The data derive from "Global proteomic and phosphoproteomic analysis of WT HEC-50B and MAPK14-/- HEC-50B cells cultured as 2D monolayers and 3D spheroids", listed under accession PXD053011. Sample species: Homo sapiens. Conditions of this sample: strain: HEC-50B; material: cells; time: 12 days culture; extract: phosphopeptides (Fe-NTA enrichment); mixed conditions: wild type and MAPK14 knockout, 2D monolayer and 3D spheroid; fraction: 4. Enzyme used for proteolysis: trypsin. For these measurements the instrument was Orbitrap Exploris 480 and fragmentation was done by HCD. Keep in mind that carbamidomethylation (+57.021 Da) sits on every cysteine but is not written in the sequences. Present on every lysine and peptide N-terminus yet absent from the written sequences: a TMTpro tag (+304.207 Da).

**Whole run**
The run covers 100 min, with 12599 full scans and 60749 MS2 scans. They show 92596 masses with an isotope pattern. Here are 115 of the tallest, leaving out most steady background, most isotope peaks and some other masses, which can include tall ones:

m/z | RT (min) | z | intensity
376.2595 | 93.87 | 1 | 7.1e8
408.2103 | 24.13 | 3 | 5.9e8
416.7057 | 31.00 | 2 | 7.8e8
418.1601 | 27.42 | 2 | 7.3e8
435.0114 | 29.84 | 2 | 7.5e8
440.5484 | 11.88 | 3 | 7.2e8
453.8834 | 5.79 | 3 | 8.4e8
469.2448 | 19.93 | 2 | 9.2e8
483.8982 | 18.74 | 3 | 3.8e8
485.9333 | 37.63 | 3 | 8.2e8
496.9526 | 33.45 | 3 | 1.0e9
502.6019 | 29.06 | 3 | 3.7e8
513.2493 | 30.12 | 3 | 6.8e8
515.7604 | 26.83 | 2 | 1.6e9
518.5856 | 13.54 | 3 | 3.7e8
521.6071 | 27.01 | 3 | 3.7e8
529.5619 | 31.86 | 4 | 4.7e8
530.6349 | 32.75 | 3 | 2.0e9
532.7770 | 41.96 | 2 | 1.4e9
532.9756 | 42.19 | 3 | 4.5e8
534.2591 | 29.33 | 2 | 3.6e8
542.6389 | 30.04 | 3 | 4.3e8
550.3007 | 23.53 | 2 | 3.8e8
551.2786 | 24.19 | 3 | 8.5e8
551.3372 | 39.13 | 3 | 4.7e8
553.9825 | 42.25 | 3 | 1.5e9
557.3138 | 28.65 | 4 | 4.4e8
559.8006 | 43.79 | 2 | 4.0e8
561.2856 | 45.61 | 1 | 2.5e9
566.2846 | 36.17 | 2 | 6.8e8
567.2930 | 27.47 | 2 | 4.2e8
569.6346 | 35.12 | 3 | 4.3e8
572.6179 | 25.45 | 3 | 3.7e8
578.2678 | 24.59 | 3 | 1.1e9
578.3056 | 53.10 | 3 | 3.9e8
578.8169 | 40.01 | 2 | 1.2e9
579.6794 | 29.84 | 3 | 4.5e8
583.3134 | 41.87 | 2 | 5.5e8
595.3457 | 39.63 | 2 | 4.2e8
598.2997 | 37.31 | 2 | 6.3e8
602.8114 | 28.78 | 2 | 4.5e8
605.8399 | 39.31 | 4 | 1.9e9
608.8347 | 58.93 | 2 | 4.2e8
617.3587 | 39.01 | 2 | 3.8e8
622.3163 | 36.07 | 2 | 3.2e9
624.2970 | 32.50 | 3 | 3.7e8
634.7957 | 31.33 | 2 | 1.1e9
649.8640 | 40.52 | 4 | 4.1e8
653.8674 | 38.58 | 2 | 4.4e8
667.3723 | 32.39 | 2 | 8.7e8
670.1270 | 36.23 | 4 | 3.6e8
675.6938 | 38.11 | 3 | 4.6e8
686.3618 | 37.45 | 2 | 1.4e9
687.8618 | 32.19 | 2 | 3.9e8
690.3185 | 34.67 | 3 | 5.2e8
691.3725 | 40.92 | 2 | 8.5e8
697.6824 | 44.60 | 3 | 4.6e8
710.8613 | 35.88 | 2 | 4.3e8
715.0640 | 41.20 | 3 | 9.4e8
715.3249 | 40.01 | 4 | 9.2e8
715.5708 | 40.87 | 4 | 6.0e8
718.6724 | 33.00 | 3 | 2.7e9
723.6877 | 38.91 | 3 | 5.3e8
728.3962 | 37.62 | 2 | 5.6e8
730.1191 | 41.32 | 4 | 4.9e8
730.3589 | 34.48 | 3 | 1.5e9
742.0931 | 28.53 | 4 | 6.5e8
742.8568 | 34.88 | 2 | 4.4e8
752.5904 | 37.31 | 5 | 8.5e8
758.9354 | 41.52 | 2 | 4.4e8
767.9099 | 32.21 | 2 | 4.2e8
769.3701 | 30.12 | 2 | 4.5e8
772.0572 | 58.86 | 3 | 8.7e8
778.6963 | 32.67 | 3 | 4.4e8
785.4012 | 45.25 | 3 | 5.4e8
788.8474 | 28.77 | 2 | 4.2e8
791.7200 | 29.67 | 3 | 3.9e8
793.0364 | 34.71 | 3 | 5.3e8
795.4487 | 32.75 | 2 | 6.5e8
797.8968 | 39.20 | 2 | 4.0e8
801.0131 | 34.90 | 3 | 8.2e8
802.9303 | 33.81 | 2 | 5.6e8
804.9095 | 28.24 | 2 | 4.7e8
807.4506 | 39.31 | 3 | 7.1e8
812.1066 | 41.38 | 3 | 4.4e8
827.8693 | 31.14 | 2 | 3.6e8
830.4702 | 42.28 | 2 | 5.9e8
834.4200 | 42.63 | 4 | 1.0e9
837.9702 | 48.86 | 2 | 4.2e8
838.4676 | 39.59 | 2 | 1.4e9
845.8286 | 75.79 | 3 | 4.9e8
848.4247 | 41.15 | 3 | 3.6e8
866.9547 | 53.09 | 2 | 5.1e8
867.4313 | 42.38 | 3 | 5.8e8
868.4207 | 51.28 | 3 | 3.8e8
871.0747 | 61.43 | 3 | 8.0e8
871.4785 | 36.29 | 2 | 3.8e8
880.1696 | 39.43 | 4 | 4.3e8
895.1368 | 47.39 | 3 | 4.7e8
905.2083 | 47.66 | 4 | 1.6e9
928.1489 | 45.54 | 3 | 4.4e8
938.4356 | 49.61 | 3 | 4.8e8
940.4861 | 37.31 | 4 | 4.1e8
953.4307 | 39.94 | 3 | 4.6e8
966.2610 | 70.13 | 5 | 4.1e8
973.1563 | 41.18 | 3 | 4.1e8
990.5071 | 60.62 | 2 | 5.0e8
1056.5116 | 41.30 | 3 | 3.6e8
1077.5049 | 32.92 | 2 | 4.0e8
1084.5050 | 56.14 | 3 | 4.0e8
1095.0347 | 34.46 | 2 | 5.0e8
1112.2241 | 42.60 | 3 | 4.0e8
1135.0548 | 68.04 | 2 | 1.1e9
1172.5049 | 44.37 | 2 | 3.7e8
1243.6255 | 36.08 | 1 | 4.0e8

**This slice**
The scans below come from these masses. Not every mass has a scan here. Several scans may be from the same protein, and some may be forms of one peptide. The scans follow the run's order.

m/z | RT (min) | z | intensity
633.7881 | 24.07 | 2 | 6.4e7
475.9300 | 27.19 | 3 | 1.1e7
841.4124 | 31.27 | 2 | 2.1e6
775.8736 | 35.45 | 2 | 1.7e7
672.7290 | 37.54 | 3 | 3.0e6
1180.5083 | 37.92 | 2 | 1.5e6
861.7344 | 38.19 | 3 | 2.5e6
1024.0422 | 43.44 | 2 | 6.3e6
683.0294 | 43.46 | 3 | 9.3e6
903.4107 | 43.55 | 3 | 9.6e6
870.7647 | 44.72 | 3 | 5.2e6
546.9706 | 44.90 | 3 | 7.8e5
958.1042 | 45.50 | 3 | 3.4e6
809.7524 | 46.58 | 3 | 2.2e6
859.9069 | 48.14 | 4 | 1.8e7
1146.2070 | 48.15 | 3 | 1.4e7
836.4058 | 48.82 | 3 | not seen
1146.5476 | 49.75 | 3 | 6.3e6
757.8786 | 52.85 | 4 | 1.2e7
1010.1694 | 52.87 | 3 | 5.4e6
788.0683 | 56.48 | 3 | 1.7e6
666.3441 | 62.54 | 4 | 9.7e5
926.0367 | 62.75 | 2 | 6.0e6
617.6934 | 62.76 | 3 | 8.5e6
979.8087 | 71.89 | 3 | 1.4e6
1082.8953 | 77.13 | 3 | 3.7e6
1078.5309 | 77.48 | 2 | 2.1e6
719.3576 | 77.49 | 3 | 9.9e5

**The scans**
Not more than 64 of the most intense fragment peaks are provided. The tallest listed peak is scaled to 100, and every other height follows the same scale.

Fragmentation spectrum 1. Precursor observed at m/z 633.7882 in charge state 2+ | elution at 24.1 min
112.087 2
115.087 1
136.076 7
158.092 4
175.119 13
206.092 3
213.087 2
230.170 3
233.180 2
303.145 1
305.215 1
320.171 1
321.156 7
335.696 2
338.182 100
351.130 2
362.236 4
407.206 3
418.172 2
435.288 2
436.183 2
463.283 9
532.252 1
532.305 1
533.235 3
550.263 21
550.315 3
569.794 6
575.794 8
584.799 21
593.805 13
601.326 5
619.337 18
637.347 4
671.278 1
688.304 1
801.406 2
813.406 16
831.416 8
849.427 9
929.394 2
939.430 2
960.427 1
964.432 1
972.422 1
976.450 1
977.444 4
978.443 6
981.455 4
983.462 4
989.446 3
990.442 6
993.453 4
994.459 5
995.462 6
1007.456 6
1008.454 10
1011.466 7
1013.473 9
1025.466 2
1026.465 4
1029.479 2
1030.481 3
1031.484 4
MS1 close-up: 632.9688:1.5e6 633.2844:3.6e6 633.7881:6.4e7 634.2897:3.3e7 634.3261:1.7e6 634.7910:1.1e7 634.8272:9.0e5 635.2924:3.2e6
Likeliest peptide: GTSS(ph)PDYR
Match confidence: very high
Protein: TBC1 domain family member 9B (TBC1D9B, Q66K14)
Fragment annotation: 175.119 y1 +R, 338.182 y2 +Y, 550.263 y4 +PD, 362.236 b1 +G, 463.283 b2 +T, 550.315 b3 +S, 929.394 b6 +S(ph)PD, 158.092 y1-NH3, 320.171 y2-H2O, 321.156 y2-NH3, 436.183 y3-NH3, 532.252 y4-H2O, 533.235 y4-NH3, 532.305 b3-H2O, 619.337 b4-H3PO4, 831.416 b6-H3PO4, 435.288 a2, 584.799 parent-H3PO4^2, 213.087 int(PD), 112.087 imm. R-NH3, 136.076 imm. Y, 305.215 whole tag

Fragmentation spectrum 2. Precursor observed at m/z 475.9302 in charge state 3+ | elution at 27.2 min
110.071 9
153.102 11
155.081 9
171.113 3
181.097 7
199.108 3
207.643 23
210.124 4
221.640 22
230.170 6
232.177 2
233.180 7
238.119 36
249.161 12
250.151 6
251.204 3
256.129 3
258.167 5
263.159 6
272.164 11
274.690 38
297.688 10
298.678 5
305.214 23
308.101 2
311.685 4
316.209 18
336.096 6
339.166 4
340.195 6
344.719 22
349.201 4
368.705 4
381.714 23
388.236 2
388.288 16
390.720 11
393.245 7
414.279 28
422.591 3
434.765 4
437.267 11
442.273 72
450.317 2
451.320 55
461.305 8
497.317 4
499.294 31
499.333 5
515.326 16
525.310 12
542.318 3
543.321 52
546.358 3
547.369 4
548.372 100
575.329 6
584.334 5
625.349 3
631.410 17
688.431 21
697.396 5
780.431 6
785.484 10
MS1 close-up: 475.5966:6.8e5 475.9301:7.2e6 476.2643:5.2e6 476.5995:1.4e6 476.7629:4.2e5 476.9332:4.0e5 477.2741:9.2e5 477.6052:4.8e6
Likeliest peptide: HTPGT(ph)PK
Match confidence: very high
Protein: Microtubule-associated protein 2 (MAP2, P11137)
Fragment annotation: 451.320 y1 +K, 548.372 y2 +P, 274.690 y2^2, 442.273 b1 +H, 221.640 b1^2, 543.321 b2 +T, 272.164 b2^2, 697.396 b4 +PG, 349.201 b4^2, 631.410 y3-H3PO4, 316.209 y3-H3PO4^2, 688.431 y4-H3PO4, 344.719 y4-H3PO4^2, 785.484 y5-H3PO4, 393.245 y5-H3PO4^2, 525.310 b2-H2O, 263.159 b2-H2O^2, 311.685 b3-H2O^2, 340.195 b4-H2O^2, 780.431 b5-H3PO4, 390.720 b5-H3PO4^2, 414.279 a1, 515.326 a2, 155.081 int(PG), 171.113 int(TP-CO), 181.097 int(TP-H2O), 199.108 int(TP), 238.119 int(TPG-H2O), 256.129 int(TPG), 336.096 int(PGT(ph)), 110.071 imm. H, 305.214 whole tag

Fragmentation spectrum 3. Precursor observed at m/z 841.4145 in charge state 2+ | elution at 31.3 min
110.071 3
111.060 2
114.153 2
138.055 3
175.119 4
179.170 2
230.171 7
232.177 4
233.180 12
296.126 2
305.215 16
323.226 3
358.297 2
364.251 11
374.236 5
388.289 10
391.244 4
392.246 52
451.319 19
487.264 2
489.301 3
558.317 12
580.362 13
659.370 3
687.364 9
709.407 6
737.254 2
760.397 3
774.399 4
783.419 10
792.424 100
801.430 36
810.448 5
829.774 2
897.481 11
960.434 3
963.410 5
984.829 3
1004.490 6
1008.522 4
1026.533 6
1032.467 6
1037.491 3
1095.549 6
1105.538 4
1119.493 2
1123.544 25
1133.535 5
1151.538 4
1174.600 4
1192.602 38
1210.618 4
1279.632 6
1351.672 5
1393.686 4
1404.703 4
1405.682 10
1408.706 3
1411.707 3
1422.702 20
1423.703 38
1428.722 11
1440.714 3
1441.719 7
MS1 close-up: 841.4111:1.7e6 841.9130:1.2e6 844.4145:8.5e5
Likeliest peptide: SPS(ph)ESTEEK
Match confidence: very high
Protein: PH and SEC7 domain-containing protein 3 (PSD3, Q9NYI0)
Fragment annotation: 451.319 y1 +K, 580.362 y2 +E, 709.407 y3 +E, 810.448 y4 +T, 897.481 y5 +S, 1026.533 y6 +E, 392.246 b1 +S, 489.301 b2 +P, 1008.522 y6-H2O, 1095.549 y7-H3PO4, 1192.602 y8-H3PO4, 558.317 b3-H3PO4, 687.364 b4-H3PO4, 774.399 b5-H3PO4, 1004.490 b7-H3PO4, 1133.535 b8-H3PO4, 364.251 a1, 792.424 parent-H3PO4^2, 305.215 whole tag

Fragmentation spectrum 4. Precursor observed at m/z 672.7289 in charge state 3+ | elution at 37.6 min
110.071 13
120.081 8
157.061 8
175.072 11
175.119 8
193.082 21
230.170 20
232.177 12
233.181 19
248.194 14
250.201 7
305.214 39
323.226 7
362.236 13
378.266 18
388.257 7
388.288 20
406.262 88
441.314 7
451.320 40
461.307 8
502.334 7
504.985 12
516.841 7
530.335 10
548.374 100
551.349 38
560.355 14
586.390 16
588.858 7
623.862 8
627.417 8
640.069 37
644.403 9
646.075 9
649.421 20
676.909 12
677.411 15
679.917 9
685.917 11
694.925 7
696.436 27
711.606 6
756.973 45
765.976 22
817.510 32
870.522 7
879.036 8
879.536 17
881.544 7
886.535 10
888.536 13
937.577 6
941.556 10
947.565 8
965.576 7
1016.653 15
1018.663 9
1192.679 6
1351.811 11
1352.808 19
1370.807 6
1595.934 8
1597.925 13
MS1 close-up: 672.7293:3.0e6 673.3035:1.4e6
Likeliest peptide: TPPKS(ph)PATPK
Match confidence: very high
Protein: Microtubule-associated protein 2 (MAP2, P11137)
Fragment annotation: 451.320 y1 +K, 548.374 y2 +P, 649.421 y3 +T, 817.510 y5 +PA, 406.262 b1 +T, 516.841 b4^2 +PPK, 886.535 y6-H3PO4, 756.973 y9-H3PO4^2, 551.349 b5-H3PO4^2, 685.917 b8-H3PO4^2, 378.266 a1, 640.069 parent-H3PO4^3, 627.417 int(PPK), 305.214 whole tag

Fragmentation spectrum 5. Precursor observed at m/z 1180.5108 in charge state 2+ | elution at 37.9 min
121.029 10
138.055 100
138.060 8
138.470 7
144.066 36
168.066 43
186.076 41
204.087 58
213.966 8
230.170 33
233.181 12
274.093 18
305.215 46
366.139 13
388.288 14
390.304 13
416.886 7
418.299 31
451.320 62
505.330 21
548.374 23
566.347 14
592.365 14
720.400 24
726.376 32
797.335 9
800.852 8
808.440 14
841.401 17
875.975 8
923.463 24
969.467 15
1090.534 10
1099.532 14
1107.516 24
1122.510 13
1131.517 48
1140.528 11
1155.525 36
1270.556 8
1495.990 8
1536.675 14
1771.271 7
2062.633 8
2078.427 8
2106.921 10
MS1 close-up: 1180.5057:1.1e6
Likeliest peptide: LSSSEDS(ph)DGEQDCDK
Match confidence: very high
Protein: AF4/FMR2 family member 4 (AFF4, Q9UHB7)
Fragment annotation: 451.320 y1 +K, 566.347 y2 +D, 726.376 y3 +C, 841.401 y4 +D, 969.467 y5 +Q, 1155.525 y7 +GE, 1270.556 y8 +D, 418.299 b1 +L, 505.330 b2 +S, 592.365 b3 +S, 808.440 b5 +SE, 923.463 b6 +D, 1107.516 b8-H3PO4, 1536.675 b12-H3PO4, 390.304 a1, 1131.517 parent-H3PO4^2, 305.215 whole tag

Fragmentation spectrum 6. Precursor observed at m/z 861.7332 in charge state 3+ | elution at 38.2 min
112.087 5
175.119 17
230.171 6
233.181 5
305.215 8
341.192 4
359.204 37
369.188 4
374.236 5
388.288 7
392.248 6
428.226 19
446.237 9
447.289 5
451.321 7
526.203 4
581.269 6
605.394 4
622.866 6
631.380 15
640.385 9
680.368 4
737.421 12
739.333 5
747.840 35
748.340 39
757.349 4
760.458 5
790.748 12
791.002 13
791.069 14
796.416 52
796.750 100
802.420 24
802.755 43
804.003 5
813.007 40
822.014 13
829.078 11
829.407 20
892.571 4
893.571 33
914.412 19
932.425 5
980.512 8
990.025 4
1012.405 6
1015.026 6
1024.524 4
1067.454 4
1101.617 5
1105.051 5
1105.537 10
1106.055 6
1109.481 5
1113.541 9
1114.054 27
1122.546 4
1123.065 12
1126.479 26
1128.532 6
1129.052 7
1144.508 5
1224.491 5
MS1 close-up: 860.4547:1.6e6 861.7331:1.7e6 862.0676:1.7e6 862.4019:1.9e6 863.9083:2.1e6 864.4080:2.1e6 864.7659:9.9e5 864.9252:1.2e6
Likeliest peptide: SKS(ph)PRDPDANWDS(ph)PSR
Match confidence: very high
Protein: AF4/FMR2 family member 4 (AFF4, Q9UHB7)
Fragment annotation: 175.119 y1 +R, 359.204 y3 +PS, 526.203 y4 +S(ph), 1012.405 y8, 392.248 b1 +S, 680.368 b6^2, 341.192 y3-H2O, 428.226 y4-H3PO4, 914.412 y8-H3PO4, 1126.479 y10-H3PO4, 747.840 y13-H3PO4^2, 893.571 b3-H3PO4, 447.289 b3-H3PO4^2, 631.380 b6-H3PO4^2, 737.421 b8-H3PO4^2, 980.512 b12-H3PO4^2, 829.078 parent-H3PO4^3, 369.188 int(PRD), 581.269 int(PRDPD), 112.087 imm. R-NH3, 305.215 whole tag, 748.340 y13-H3PO4^2 13C, 829.407 parent-H3PO4^3 13C

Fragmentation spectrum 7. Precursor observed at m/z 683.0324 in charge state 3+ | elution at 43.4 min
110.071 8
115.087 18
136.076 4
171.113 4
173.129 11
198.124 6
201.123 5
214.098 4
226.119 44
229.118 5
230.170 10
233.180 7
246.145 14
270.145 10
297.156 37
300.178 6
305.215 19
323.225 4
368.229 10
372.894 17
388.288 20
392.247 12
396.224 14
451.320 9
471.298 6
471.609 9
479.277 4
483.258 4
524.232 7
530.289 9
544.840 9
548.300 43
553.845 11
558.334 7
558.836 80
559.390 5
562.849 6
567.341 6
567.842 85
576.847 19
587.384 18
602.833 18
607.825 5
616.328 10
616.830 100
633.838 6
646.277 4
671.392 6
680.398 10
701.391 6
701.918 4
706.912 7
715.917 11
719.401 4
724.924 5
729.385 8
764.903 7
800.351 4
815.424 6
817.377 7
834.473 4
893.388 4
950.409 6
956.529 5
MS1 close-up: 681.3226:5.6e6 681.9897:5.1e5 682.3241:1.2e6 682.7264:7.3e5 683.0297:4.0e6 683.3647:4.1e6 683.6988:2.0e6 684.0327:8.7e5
Likeliest peptide: SSS(ph)PGKPQAVSSLN
Match confidence: high
Protein: AF4/FMR2 family member 4 (AFF4, Q9UHB7)
Fragment annotation: 246.145 y2 +LN, 815.424 y8, 392.247 b1 +S, 479.277 b2 +S, 646.277 b3 +S(ph), 800.351 b5 +PG, 616.830 b6^2 +K, 729.385 b8^2 +PQ, 764.903 b9^2 +A, 229.118 y2-NH3, 548.300 b3-H3PO4, 567.842 b6-H3PO4^2, 607.825 b6-H2O^2, 680.398 b8-H3PO4^2, 715.917 b9-H3PO4^2, 297.156 int(PQA), 396.224 int(PQAV), 483.258 int(PQAVS), 587.384 int(PGK), 305.215 whole tag

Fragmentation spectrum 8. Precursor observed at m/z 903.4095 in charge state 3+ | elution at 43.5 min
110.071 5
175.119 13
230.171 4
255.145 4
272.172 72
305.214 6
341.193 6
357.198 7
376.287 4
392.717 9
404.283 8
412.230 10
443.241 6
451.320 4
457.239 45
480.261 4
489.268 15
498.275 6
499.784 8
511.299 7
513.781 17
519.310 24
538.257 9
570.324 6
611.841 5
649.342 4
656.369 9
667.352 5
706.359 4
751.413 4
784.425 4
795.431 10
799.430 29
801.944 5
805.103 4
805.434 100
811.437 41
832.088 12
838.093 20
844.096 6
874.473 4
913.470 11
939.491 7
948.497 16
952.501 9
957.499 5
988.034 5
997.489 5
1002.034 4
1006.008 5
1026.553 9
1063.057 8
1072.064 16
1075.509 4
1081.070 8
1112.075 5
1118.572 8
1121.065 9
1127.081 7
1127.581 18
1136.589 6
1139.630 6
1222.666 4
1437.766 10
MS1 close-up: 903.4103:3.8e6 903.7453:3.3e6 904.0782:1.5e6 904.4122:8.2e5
Likeliest peptide: VDHGAEIITQS(ph)PGRSS(ph)VAS(ph)PR
Match confidence: very low
Close rivals: VDHGAEIITQS(ph)PGRS(ph)SVAS(ph)PR, very low; VDHGAEIIT(ph)QSPGRSS(ph)VAS(ph)PR, very low; VDHGAEIIT(ph)QSPGRS(ph)SVAS(ph)PR, very low
Protein: Microtubule-associated protein 2 (MAP2, P11137)
Fragment annotation (first sequence): 175.119 y1 +R, 272.172 y2 +P, 404.283 b1 +V, 519.310 b2 +D, 656.369 b3 +H, 357.198 b4^2 +G, 784.425 b5 +A, 392.717 b5^2, 913.470 b6 +E, 457.239 b6^2, 1026.553 b7 +I, 513.781 b7^2, 1139.630 b8 +I, 570.324 b8^2, 255.145 y2-NH3, 341.193 y3-H3PO4, 412.230 y4-H3PO4, 511.299 y5-H3PO4, 1075.509 y10-H3PO4, 538.257 y10-H3PO4^2, 1222.666 b9-H2O, 611.841 b9-H2O^2, 1437.766 b11-H3PO4, 874.473 b14-H3PO4^2, 376.287 a1, 110.071 imm. H, 305.214 whole tag

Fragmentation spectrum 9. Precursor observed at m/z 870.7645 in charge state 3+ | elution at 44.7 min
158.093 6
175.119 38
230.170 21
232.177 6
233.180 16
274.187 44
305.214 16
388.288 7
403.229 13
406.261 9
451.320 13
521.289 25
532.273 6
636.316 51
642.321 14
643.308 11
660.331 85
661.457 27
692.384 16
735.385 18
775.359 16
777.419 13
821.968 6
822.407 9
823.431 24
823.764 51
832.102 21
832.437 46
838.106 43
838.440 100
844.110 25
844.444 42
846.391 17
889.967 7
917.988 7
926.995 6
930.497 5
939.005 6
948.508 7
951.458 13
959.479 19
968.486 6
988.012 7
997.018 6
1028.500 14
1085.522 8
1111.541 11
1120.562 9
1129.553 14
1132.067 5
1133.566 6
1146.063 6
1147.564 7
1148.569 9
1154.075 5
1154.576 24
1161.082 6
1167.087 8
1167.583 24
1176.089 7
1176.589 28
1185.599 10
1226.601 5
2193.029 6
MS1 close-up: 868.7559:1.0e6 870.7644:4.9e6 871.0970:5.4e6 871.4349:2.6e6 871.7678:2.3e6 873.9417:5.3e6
Likeliest peptide: TDDVSEKTS(ph)LADQEEVR
Match confidence: high
Protein: Phospholipid-transporting ATPase IA (ATP8A1, Q9Y2Q0)
Fragment annotation: 175.119 y1 +R, 274.187 y2 +V, 403.229 y3 +E, 532.273 y4 +E, 660.331 y5 +Q, 775.359 y6 +D, 846.391 y7 +A, 959.479 y8 +L, 406.261 b1 +T, 521.289 b2 +D, 636.316 b3 +D, 735.385 b4 +V, 951.458 b6 +SE, 692.384 b7^2 +K, 158.093 y1-NH3, 642.321 y5-H2O, 643.308 y5-NH3, 1028.500 y9-H3PO4, 1129.553 y10-H3PO4, 939.005 y14-H3PO4^2, 777.419 b9-H3PO4^2, 926.995 b12-H3PO4^2, 838.106 parent-H3PO4^3, 305.214 whole tag, 838.440 parent-H3PO4^3 13C

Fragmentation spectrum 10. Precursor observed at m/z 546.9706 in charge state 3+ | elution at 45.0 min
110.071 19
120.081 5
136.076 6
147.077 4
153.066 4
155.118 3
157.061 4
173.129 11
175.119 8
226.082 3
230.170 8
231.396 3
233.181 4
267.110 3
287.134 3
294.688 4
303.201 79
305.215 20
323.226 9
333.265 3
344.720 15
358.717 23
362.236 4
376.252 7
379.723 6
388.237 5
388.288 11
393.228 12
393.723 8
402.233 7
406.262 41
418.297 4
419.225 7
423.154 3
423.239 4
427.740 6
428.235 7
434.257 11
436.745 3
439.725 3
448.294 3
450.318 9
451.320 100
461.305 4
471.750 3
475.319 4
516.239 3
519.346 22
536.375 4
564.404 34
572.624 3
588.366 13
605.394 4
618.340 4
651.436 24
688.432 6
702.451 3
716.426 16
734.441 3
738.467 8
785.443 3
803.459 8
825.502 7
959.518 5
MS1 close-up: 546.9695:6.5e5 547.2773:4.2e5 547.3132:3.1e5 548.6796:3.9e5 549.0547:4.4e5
Likeliest peptide: TIS(ph)QSSSLK
Match confidence: very high
Protein: AF4/FMR2 family member 4 (AFF4, Q9UHB7)
Fragment annotation: 451.320 y1 +K, 564.404 y2 +L, 651.436 y3 +S, 738.467 y4 +S, 825.502 y5 +S, 406.262 b1 +T, 519.346 b2 +I, 588.366 b3-H3PO4, 716.426 b4-H3PO4, 803.459 b5-H3PO4, 305.215 whole tag

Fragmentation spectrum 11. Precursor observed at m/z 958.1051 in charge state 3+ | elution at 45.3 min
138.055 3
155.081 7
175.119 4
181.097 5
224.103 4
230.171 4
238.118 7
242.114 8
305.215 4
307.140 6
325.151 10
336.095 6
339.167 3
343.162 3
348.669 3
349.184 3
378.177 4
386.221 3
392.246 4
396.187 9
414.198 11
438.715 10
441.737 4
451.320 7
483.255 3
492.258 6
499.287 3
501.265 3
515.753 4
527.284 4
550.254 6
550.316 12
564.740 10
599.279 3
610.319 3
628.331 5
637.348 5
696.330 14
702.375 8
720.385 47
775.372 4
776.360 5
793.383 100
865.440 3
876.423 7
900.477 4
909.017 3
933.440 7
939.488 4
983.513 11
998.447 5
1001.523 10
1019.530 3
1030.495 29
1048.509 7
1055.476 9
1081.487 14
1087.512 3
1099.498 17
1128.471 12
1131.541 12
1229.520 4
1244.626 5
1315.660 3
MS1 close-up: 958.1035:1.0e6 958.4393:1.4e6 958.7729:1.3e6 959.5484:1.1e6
Likeliest peptide: SGTST(ph)PTTPGSTAITPGT(ph)PPSYSSR
Match confidence: high
Protein: Microtubule-associated protein 2 (MAP2, P11137)
Fragment annotation: 175.119 y1 +R, 349.184 y3 +SS, 599.279 y5 +SY, 696.330 y6 +P, 348.669 y6^2, 793.383 y7 +P, 1128.471 y10 +PGT(ph), 564.740 y10^2, 1229.520 y11 +T, 392.246 b1 +S, 550.316 b3 +GT, 637.348 b4 +S, 775.372 y7-H2O, 776.360 y7-NH3, 876.423 y8-H3PO4, 438.715 y8-H3PO4^2, 933.440 y9-H3PO4, 1030.495 y10-H3PO4, 515.753 y10-H3PO4^2, 1131.541 y11-H3PO4, 1244.626 y12-H3PO4, 1315.660 y13-H3PO4, 720.385 b5-H3PO4, 998.447 b7-H2O, 1019.530 b8-H3PO4, 1099.498 b8-H2O, 155.081 int(PG), 224.103 int(PGS-H2O), 242.114 int(PGS), 336.095 int(PGT(ph)), 343.162 int(TPGS), 414.198 int(PGSTA), 527.284 int(PGSTAI), 305.215 whole tag

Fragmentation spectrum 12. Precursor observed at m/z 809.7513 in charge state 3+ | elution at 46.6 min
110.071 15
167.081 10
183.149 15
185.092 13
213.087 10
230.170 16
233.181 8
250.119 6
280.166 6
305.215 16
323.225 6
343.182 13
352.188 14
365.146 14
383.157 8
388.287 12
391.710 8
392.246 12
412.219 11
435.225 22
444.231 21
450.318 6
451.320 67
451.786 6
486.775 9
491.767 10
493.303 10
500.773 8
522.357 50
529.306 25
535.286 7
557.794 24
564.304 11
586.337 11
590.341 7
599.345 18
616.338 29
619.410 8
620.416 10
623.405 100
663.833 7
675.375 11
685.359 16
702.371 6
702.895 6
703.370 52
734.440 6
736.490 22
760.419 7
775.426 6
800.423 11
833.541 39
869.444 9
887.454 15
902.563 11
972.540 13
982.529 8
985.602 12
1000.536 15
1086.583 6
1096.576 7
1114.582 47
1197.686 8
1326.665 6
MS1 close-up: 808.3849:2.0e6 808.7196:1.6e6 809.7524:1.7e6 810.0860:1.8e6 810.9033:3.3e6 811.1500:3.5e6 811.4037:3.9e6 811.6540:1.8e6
Likeliest peptide: SHSSPSLNPDT(ph)SPITAK
Match confidence: high
Close rivals: SHSSPSLNPDTS(ph)PITAK, very low
Protein: PH and SEC7 domain-containing protein 3 (PSD3, Q9NYI0)
Fragment annotation (first sequence): 451.320 y1 +K, 522.357 y2 +A, 623.405 y3 +T, 736.490 y4 +I, 833.541 y5 +P, 392.246 b1 +S, 529.306 b2 +H, 616.338 b3 +S, 703.370 b4 +S, 352.188 b4^2, 800.423 b5 +P, 887.454 b6 +S, 444.231 b6^2, 1000.536 b7 +L, 500.773 b7^2, 1114.582 b8 +N, 557.794 b8^2, 1326.665 b10 +PD, 663.833 b10^2, 902.563 y6-H2O, 451.786 y6-H2O^2, 685.359 b4-H2O, 343.182 b4-H2O^2, 391.710 b5-H2O^2, 869.444 b6-H2O, 435.225 b6-H2O^2, 982.529 b7-H2O, 491.767 b7-H2O^2, 1096.576 b8-H2O, 675.375 a4, 972.540 a7, 1086.583 a8, 167.081 int(SP-H2O), 185.092 int(SP), 213.087 int(PD), 412.219 int(PSLN), 110.071 imm. H, 305.215 whole tag

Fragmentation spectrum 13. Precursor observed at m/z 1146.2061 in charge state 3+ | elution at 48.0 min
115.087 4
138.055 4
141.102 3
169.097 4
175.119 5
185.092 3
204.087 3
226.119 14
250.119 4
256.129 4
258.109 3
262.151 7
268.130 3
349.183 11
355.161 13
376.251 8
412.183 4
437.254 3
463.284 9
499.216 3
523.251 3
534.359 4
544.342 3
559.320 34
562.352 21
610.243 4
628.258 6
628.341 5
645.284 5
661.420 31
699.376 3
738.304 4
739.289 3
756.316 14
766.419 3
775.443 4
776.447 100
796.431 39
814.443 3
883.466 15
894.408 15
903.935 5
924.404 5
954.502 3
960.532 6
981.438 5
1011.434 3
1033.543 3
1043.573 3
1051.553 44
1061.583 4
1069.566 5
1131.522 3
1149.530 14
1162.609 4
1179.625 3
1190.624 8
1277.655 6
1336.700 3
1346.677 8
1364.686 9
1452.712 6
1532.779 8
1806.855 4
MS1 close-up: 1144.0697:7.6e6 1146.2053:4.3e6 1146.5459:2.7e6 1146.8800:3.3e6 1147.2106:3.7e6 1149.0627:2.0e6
Likeliest peptide: ASVVDPSTESSPAPQEGSEQPASPAS(ph)PLSSR
Match confidence: very high
Protein: TBC1 domain family member 9B (TBC1D9B, Q66K14)
Fragment annotation: 175.119 y1 +R, 262.151 y2 +S, 349.183 y3 +S, 559.320 y5 +PL, 894.408 y8 +PAS(ph), 981.438 y9 +S, 1149.530 y11 +PA, 376.251 b1 +A, 463.284 b2 +S, 562.352 b3 +V, 661.420 b4 +V, 776.447 b5 +D, 960.532 b7 +PS, 1061.583 b8 +T, 1190.624 b9 +E, 1277.655 b10 +S, 1364.686 b11 +S, 1532.779 b13 +PA, 628.341 y6-H3PO4, 699.376 y7-H3PO4, 796.431 y8-H3PO4, 883.466 y9-H3PO4, 954.502 y10-H3PO4, 1051.553 y11-H3PO4, 1131.522 y11-H2O, 1452.712 y15-H3PO4, 1806.855 y18-H3PO4, 903.935 y18-H3PO4^2, 544.342 b3-H2O, 1043.573 b8-H2O, 1346.677 b11-H2O, 534.359 a3, 1336.700 a11, 141.102 int(PA-CO), 169.097 int(PA), 185.092 int(PS), 226.119 int(PQ), 256.129 int(SPA), 258.109 int(QE), 355.161 int(PQE), 412.183 int(PQEG), 499.216 int(PQEGS), 523.251 int(PAPQE), 628.258 int(PQEGSE)

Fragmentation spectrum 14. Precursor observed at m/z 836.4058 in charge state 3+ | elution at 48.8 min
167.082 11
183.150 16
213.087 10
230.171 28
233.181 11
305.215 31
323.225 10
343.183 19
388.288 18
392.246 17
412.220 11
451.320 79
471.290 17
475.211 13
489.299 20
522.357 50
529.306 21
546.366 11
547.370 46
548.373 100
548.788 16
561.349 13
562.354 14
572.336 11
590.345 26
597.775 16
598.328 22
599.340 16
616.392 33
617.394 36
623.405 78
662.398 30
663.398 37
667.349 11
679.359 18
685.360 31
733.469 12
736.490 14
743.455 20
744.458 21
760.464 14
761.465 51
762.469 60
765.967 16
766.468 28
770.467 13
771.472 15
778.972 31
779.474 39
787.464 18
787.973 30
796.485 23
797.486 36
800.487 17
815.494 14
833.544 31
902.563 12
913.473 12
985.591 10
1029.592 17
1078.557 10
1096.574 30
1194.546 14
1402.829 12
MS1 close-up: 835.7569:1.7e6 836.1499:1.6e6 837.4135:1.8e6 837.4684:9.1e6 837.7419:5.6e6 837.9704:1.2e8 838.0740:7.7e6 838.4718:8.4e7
Likeliest peptide: SHSS(ph)PSLNPDTS(ph)PITAK
Match confidence: low
Close rivals: SHS(ph)SPSLNPDTS(ph)PITAK, low
Protein: PH and SEC7 domain-containing protein 3 (PSD3, Q9NYI0)
Fragment annotation (first sequence): 451.320 y1 +K, 522.357 y2 +A, 623.405 y3 +T, 736.490 y4 +I, 833.544 y5 +P, 392.246 b1 +S, 529.306 b2 +H, 1194.546 b8, 597.775 b8^2, 902.563 y6-H3PO4, 598.328 b3-H2O, 685.360 b4-H3PO4, 343.183 b4-H3PO4^2, 475.211 b6-H2O^2, 1096.574 b8-H3PO4, 548.788 b8-H3PO4^2, 412.220 int(PSLN), 305.215 whole tag

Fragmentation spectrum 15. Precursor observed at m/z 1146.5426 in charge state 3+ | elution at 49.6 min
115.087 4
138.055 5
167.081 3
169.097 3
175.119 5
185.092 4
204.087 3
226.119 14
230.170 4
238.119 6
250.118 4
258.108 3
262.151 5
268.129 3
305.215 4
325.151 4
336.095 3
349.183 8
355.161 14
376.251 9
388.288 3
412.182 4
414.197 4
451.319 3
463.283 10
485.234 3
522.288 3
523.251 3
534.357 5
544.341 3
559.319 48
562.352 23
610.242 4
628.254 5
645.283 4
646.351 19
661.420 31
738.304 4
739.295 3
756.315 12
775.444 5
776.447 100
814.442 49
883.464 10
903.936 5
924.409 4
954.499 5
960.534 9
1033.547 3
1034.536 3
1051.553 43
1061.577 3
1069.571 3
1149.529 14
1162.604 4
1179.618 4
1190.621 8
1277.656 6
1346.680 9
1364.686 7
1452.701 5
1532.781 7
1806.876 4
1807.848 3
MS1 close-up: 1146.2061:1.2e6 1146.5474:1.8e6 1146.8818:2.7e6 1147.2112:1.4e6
Likeliest peptide: ASVVDPSTESSPAPQEGSEQPAS(ph)PASPLSSR with an M+1 precursor
Match confidence: very high
Protein: TBC1 domain family member 9B (TBC1D9B, Q66K14)
Fragment annotation: 175.119 y1 +R, 262.151 y2 +S, 349.183 y3 +S, 559.319 y5 +PL, 646.351 y6 +S, 814.442 y8 +PA, 1149.529 y11 +PAS(ph), 376.251 b1 +A, 463.283 b2 +S, 562.352 b3 +V, 661.420 b4 +V, 776.447 b5 +D, 960.534 b7 +PS, 1061.577 b8 +T, 1190.621 b9 +E, 1277.656 b10 +S, 1364.686 b11 +S, 1532.781 b13 +PA, 883.464 y9-H3PO4, 954.499 y10-H3PO4, 1051.553 y11-H3PO4, 1179.618 y12-H3PO4, 1452.701 y15-H3PO4, 1806.876 y18-H3PO4, 903.936 y18-H3PO4^2, 544.341 b3-H2O, 1346.680 b11-H2O, 534.357 a3, 167.081 int(PS-H2O), 169.097 int(PA), 185.092 int(PS), 226.119 int(PQ), 258.108 int(QE), 336.095 int(PAS(ph)), 355.161 int(PQE), 412.182 int(PQEG), 523.251 int(PAPQE), 628.254 int(PQEGSE), 305.215 whole tag

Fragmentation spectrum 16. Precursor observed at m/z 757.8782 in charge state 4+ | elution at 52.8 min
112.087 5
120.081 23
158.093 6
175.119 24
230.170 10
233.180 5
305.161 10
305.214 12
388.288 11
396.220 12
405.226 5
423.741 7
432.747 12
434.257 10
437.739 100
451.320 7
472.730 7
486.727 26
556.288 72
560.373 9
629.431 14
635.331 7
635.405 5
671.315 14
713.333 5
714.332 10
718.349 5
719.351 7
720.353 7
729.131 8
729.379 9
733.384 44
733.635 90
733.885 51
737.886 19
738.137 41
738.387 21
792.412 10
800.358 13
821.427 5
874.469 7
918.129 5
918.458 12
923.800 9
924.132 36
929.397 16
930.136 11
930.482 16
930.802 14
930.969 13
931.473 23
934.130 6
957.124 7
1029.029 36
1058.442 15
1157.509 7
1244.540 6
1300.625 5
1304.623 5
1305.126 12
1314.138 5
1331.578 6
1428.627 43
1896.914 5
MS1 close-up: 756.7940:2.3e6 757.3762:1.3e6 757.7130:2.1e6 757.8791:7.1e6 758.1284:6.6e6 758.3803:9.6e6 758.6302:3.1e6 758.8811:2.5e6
Likeliest peptide: ESNRT(ph)PVKPSSVEEEDSFFR
Match confidence: very high
Protein: AF4/FMR2 family member 4 (AFF4, Q9UHB7)
Fragment annotation: 175.119 y1 +R, 556.288 y4 +SFF, 671.315 y5 +D, 800.358 y6 +E, 929.397 y7 +E, 1058.442 y8 +E, 1157.509 y9 +V, 1244.540 y10 +S, 1331.578 y11 +S, 1428.627 y12 +P, 930.969 y13^2 +K, 1029.029 y15^2 +PV, 434.257 b1 +E, 635.331 b3 +SN, 396.220 b4^2 +R, 486.727 b5^2 +T(ph), 158.093 y1-NH3, 305.161 y2-NH3, 874.469 b5-H3PO4, 437.739 b5-H3PO4^2, 733.384 parent-H3PO4^4, 629.431 int(PVK), 112.087 imm. R-NH3, 120.081 imm. F, 305.214 whole tag, 733.635 parent-H3PO4^4 13C, 733.885 parent-H3PO4^4 13C2, 931.473 y13^2 13C

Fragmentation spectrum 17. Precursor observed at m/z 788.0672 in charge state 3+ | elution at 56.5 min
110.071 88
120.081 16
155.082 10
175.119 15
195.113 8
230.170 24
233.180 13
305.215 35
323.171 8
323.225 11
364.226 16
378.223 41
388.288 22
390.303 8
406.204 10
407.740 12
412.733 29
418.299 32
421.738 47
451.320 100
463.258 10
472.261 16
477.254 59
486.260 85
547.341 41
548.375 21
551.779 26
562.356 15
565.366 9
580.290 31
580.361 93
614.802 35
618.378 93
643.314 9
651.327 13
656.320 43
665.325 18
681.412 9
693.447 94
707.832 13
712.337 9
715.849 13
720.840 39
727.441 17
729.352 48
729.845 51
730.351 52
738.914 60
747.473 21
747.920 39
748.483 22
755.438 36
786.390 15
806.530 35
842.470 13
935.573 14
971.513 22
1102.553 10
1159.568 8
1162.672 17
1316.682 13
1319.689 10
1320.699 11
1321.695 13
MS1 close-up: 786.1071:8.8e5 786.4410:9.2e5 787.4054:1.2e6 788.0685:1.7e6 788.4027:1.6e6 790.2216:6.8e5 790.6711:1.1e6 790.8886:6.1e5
Likeliest peptide: LEAHSEMGS(ph)TEILEK
Match confidence: high
Close rivals: LEAHSEMGST(ph)EILEK, very low
Protein: PH and SEC7 domain-containing protein 3 (PSD3, Q9NYI0)
Fragment annotation (first sequence): 451.320 y1 +K, 580.361 y2 +E, 693.447 y3 +L, 806.530 y4 +I, 935.573 y5 +E, 418.299 b1 +L, 547.341 b2 +E, 618.378 b3 +A, 755.438 b4 +H, 378.223 b4^2, 842.470 b5 +S, 421.738 b5^2, 971.513 b6 +E, 486.260 b6^2, 1102.553 b7 +M, 551.779 b7^2, 1159.568 b8 +G, 580.290 b8^2, 562.356 y2-H2O, 1162.672 y8-H3PO4, 412.733 b5-H2O^2, 477.254 b6-H2O^2, 614.802 b9-H3PO4^2, 665.325 b10-H3PO4^2, 729.845 b11-H3PO4^2, 786.390 b12-H3PO4^2, 390.303 a1, 727.441 a4, 110.071 imm. H, 305.215 whole tag, 730.351 b11-H3PO4^2 13C

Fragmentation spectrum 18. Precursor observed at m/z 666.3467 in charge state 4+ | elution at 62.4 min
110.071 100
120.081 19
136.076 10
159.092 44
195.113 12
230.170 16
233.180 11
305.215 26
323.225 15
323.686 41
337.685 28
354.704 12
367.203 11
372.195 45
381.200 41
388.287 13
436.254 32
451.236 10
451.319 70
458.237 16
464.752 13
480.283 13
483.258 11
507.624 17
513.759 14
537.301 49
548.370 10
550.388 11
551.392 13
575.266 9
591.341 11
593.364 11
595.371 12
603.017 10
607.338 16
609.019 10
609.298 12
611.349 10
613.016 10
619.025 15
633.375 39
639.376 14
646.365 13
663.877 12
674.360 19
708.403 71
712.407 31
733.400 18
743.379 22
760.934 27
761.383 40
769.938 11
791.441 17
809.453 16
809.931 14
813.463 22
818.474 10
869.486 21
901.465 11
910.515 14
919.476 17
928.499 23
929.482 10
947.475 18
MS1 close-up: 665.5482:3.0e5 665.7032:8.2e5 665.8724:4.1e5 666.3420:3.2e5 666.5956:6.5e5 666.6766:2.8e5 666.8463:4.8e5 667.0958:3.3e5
Likeliest peptide: MTHSWPPPLTAIHT(ph)PCK
Match confidence: very high
Protein: AF4/FMR2 family member 4 (AFF4, Q9UHB7)
Fragment annotation: 451.319 y1 +K, 611.349 y2 +C, 708.403 y3 +P, 354.704 y3^2, 436.254 b1 +M, 537.301 b2 +T, 674.360 b3 +H, 337.685 b3^2, 381.200 b4^2 +S, 947.475 b5 +W, 791.441 y4-H3PO4, 928.499 y5-H3PO4, 464.752 y5-H3PO4^2, 607.338 y8-H3PO4^2, 663.877 y9-H3PO4^2, 712.407 y10-H3PO4^2, 760.934 y11-H3PO4^2, 809.453 y12-H3PO4^2, 743.379 b4-H2O, 372.195 b4-H2O^2, 513.759 b6-H2O^2, 646.365 a3, 919.476 a5, 195.113 int(PP), 480.283 int(PPLTA), 593.364 int(PPLTAI), 633.375 int(PLTAIH), 110.071 imm. H, 159.092 imm. W, 305.215 whole tag

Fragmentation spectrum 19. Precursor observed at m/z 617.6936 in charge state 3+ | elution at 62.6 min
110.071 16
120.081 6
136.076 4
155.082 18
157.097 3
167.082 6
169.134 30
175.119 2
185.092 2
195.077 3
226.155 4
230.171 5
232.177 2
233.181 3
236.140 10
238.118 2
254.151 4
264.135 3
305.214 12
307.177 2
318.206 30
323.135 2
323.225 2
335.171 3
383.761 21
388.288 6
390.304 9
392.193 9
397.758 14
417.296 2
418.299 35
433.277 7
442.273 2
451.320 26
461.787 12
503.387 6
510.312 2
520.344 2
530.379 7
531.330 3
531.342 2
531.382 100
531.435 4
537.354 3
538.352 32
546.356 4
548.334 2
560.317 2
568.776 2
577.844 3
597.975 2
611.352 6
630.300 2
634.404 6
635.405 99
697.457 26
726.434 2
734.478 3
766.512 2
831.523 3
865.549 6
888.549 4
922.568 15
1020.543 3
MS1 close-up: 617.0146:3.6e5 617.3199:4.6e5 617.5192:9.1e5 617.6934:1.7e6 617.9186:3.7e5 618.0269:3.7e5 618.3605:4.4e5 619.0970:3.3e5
Likeliest peptide: LLPS(ph)PAGPVPSK
Match confidence: very high
Protein: AF4/FMR2 family member 4 (AFF4, Q9UHB7)
Fragment annotation: 451.320 y1 +K, 538.352 y2 +S, 635.405 y3 +P, 318.206 y3^2, 734.478 y4 +V, 831.523 y5 +P, 888.549 y6 +G, 418.299 b1 +L, 531.382 b2 +L, 1020.543 b7, 520.344 y2-H2O, 697.457 b4-H3PO4, 865.549 b6-H3PO4, 922.568 b7-H3PO4, 390.304 a1, 503.387 a2, 155.082 int(GP), 157.097 int(PS-CO), 167.082 int(PS-H2O), 185.092 int(PS), 254.151 int(GPV), 305.214 whole tag

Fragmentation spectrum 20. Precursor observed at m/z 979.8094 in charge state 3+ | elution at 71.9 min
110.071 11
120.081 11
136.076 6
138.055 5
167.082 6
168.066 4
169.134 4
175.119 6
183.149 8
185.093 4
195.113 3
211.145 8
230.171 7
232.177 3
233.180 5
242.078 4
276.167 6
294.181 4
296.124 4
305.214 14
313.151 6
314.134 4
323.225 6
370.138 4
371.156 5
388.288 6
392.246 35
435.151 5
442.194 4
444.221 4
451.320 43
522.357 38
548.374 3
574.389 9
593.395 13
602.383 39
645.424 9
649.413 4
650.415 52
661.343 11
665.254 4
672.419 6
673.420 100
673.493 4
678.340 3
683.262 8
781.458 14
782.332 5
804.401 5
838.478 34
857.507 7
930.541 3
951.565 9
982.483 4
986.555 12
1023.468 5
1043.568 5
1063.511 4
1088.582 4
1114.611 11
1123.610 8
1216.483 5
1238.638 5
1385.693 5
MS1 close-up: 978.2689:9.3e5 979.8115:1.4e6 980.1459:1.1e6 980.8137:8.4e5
Likeliest peptide: SPLAPSEGAGS(ph)DVFDGDLGMGAAK
Match confidence: very high
Protein: Receptor tyrosine-protein kinase erbB-2 (ERBB2, P04626)
Fragment annotation: 451.320 y1 +K, 522.357 y2 +A, 593.395 y3 +A, 650.415 y4 +G, 781.458 y5 +M, 838.478 y6 +G, 951.565 y7 +L, 1123.610 y9 +GD, 1238.638 y10 +D, 1385.693 y11 +F, 392.246 b1 +S, 602.383 b3 +PL, 673.420 b4 +A, 857.507 b6 +PS, 986.555 b7 +E, 1043.568 b8 +G, 1114.611 b9 +A, 574.389 a3, 645.424 a4, 167.082 int(PS-H2O), 183.149 int(PL-CO), 185.093 int(PS), 211.145 int(PL), 296.124 int(PSE-H2O), 314.134 int(PSE), 371.156 int(PSEG), 435.151 int(FDGD), 442.194 int(PSEGA), 120.081 imm. F, 305.214 whole tag

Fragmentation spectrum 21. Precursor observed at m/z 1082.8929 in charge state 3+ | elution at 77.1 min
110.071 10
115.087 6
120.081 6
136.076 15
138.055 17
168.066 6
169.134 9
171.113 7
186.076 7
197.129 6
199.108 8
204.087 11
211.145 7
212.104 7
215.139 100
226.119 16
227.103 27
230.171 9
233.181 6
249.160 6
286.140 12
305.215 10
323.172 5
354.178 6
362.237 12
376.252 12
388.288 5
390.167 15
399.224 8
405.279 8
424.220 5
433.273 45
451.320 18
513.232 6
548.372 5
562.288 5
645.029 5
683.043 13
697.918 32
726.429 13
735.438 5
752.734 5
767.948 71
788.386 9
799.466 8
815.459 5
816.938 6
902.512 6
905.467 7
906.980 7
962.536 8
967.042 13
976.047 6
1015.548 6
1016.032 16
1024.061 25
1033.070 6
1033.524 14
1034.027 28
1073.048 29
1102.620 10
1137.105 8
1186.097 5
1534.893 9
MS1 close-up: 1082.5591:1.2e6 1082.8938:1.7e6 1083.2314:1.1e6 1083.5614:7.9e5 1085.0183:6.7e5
Likeliest peptide: GAPPSTFKGT(ph)PTAENPEYLGLDVPV with an M+1 precursor
Match confidence: very high
Protein: Receptor tyrosine-protein kinase erbB-2 (ERBB2, P04626)
Fragment annotation: 215.139 y2 +PV, 362.237 b1 +G, 433.273 b2 +A, 815.459 b6, 962.536 b7 +F, 697.918 b8^2 +K, 726.429 b9^2 +G, 816.938 b10^2 +T(ph), 1016.032 b14^2, 1073.048 b15^2 +N, 1186.097 b17^2 +PE, 197.129 y2-H2O, 1534.893 b10-H3PO4, 767.948 b10-H3PO4^2, 906.980 b12-H2O^2, 902.512 b13-H3PO4^2, 967.042 b14-H3PO4^2, 1024.061 b15-H3PO4^2, 1137.105 b17-H3PO4^2, 405.279 a2, 171.113 int(LG), 199.108 int(PT), 212.104 int(NP), 227.103 int(PE), 286.140 int(PST), 390.167 int(PEY), 399.224 int(LGLD), 513.232 int(PTAEN), 120.081 imm. F, 136.076 imm. Y, 305.215 whole tag

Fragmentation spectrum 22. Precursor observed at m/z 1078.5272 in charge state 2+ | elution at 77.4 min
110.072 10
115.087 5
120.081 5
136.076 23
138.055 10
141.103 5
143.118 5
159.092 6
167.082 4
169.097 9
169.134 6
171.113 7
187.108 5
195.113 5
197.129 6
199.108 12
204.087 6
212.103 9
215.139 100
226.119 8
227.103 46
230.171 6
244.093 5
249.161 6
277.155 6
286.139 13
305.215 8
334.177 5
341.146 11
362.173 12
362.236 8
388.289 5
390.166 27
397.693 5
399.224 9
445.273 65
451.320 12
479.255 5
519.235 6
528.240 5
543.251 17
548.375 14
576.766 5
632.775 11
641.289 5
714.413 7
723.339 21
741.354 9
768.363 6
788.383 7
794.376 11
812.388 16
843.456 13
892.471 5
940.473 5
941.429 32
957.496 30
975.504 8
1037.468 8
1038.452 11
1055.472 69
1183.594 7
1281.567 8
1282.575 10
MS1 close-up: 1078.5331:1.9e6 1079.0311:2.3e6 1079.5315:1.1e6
Likeliest peptide: GT(ph)PTAENPEYLGLDVPV
Match confidence: very high
Protein: Receptor tyrosine-protein kinase erbB-2 (ERBB2, P04626)
Fragment annotation: 215.139 y2 +PV, 362.236 b1 +G, 543.251 b2 +T(ph), 741.354 b4 +PT, 812.388 b5 +A, 941.429 b6 +E, 1055.472 b7 +N, 1281.567 b9 +PE, 197.129 y2-H2O, 445.273 b2-H3PO4, 723.339 b4-H2O, 714.413 b5-H3PO4, 794.376 b5-H2O, 843.456 b6-H3PO4, 957.496 b7-H3PO4, 1037.468 b7-H2O, 1038.452 b7-NH3, 1183.594 b9-H3PO4, 143.118 int(LG-CO), 171.113 int(LG), 199.108 int(PT), 212.103 int(NP), 227.103 int(PE), 244.093 int(EN), 249.161 int(YL-CO), 277.155 int(YL), 286.139 int(GLD), 334.177 int(YLG), 341.146 int(ENP), 390.166 int(PEY), 399.224 int(LGLD), 136.076 imm. Y, 305.215 whole tag, 1282.575 b9 13C

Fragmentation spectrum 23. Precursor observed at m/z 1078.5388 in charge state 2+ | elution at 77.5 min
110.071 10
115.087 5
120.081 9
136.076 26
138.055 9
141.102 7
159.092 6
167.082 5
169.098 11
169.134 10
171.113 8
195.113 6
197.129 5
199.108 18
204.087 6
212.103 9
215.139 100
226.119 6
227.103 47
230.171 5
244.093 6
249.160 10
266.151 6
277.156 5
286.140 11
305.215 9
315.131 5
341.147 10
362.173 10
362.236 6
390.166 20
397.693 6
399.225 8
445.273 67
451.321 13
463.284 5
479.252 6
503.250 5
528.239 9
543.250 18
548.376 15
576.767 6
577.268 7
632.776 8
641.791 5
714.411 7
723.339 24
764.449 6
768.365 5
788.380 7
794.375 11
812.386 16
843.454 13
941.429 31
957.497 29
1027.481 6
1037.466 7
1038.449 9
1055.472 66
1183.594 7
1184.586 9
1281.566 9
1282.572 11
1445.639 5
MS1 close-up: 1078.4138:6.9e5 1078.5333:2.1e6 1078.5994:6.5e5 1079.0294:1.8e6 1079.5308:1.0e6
The same precursor as scan 22 and at about the same time. The peaks in common include scan 22's b1, b2, b5, b6, b7, b9 and y2.
Likeliest peptide: GT(ph)PTAENPEYLGLDVPV
Match confidence: high
Protein: Receptor tyrosine-protein kinase erbB-2 (ERBB2, P04626)
Fragment annotation: 215.139 y2 +PV, 362.236 b1 +G, 543.250 b2 +T(ph), 812.386 b5 +PTA, 941.429 b6 +E, 1055.472 b7 +N, 1281.566 b9 +PE, 197.129 y2-H2O, 445.273 b2-H3PO4, 723.339 b4-H2O, 714.411 b5-H3PO4, 794.375 b5-H2O, 843.454 b6-H3PO4, 957.497 b7-H3PO4, 1037.466 b7-H2O, 1038.449 b7-NH3, 1183.594 b9-H3PO4, 1027.481 a7, 171.113 int(LG), 199.108 int(PT), 212.103 int(NP), 227.103 int(PE), 244.093 int(EN), 249.160 int(YL-CO), 277.156 int(YL), 286.140 int(GLD), 315.131 int(AEN), 341.147 int(ENP), 390.166 int(PEY), 399.225 int(LGLD), 503.250 int(PEYL), 136.076 imm. Y, 305.215 whole tag, 1282.572 b9 13C

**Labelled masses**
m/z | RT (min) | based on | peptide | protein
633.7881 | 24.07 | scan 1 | GTSS(ph)PDYR | TBC1D9B
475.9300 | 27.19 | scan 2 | HTPGT(ph)PK | MAP2
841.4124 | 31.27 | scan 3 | SPS(ph)ESTEEK | PSD3
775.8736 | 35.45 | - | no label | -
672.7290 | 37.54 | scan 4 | TPPKS(ph)PATPK | MAP2
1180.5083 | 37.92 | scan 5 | LSSSEDS(ph)DGEQDCDK | AFF4
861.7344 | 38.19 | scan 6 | SKS(ph)PRDPDANWDS(ph)PSR | AFF4
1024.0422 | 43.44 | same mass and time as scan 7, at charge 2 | SSS(ph)PGKPQAVSSLN | AFF4
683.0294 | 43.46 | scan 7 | SSS(ph)PGKPQAVSSLN | AFF4
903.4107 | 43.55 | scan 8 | VDHGAEIITQS(ph)PGRSS(ph)VAS(ph)PR (site uncertain) | MAP2
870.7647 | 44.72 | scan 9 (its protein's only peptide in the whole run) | TDDVSEKTS(ph)LADQEEVR | ATP8A1 (rests on one peptide)
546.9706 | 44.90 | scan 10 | TIS(ph)QSSSLK | AFF4
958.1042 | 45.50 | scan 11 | SGTST(ph)PTTPGSTAITPGT(ph)PPSYSSR | MAP2
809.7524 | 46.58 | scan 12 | SHSSPSLNPDT(ph)SPITAK (site uncertain) | PSD3
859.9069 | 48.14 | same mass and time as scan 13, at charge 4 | ASVVDPSTESSPAPQEGSEQPASPAS(ph)PLSSR | TBC1D9B
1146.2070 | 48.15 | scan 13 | ASVVDPSTESSPAPQEGSEQPASPAS(ph)PLSSR | TBC1D9B
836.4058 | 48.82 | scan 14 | SHSS(ph)PSLNPDTS(ph)PITAK (site uncertain) | PSD3
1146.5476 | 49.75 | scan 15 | ASVVDPSTESSPAPQEGSEQPAS(ph)PASPLSSR with an M+1 precursor | TBC1D9B
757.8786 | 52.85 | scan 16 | ESNRT(ph)PVKPSSVEEEDSFFR | AFF4
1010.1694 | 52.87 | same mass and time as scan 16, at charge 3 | ESNRT(ph)PVKPSSVEEEDSFFR | AFF4
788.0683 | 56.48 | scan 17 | LEAHSEMGS(ph)TEILEK (site uncertain) | PSD3
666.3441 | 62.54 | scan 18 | MTHSWPPPLTAIHT(ph)PCK | AFF4
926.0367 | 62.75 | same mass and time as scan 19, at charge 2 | LLPS(ph)PAGPVPSK | AFF4
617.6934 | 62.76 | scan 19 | LLPS(ph)PAGPVPSK | AFF4
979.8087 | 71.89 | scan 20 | SPLAPSEGAGS(ph)DVFDGDLGMGAAK | ERBB2
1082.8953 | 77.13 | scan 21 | GAPPSTFKGT(ph)PTAENPEYLGLDVPV with an M+1 precursor | ERBB2
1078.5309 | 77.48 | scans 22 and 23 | GT(ph)PTAENPEYLGLDVPV | ERBB2
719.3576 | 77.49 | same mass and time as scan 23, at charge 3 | GT(ph)PTAENPEYLGLDVPV | ERBB2

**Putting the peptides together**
- Scans 1, 13 and 15: 2 peptides of TBC1 domain family member 9B (TBC1D9B, Q66K14). These scans cover residues 410-440 and 992-999 of its 1250 residues.
- Scans 2, 4, 8 and 11: 4 peptides of Microtubule-associated protein 2 (MAP2, P11137). These scans cover residues 1588-1612, 1627-1633, 1649-1658 and 1772-1792 of its 1827 residues.
- Scans 3, 12, 14 and 17: 3 peptides of PH and SEC7 domain-containing protein 3 (PSD3, Q9NYI0). These scans cover residues 554-568, 748-756 and 1009-1025 of its 1048 residues.
- Scans 5, 6, 7, 10, 16, 18 and 19: 7 peptides of AF4/FMR2 family member 4 (AFF4, Q9UHB7). These scans cover residues 178-191, 210-225, 323-339, 386-400, 670-689, 811-822 and 834-842 of its 1163 residues.
- Scans 20, 21, 22 and 23: 3 peptides of Receptor tyrosine-protein kinase erbB-2 (ERBB2, P04626). These scans cover residues 1073-1096 and 1231-1255 of its 1255 residues.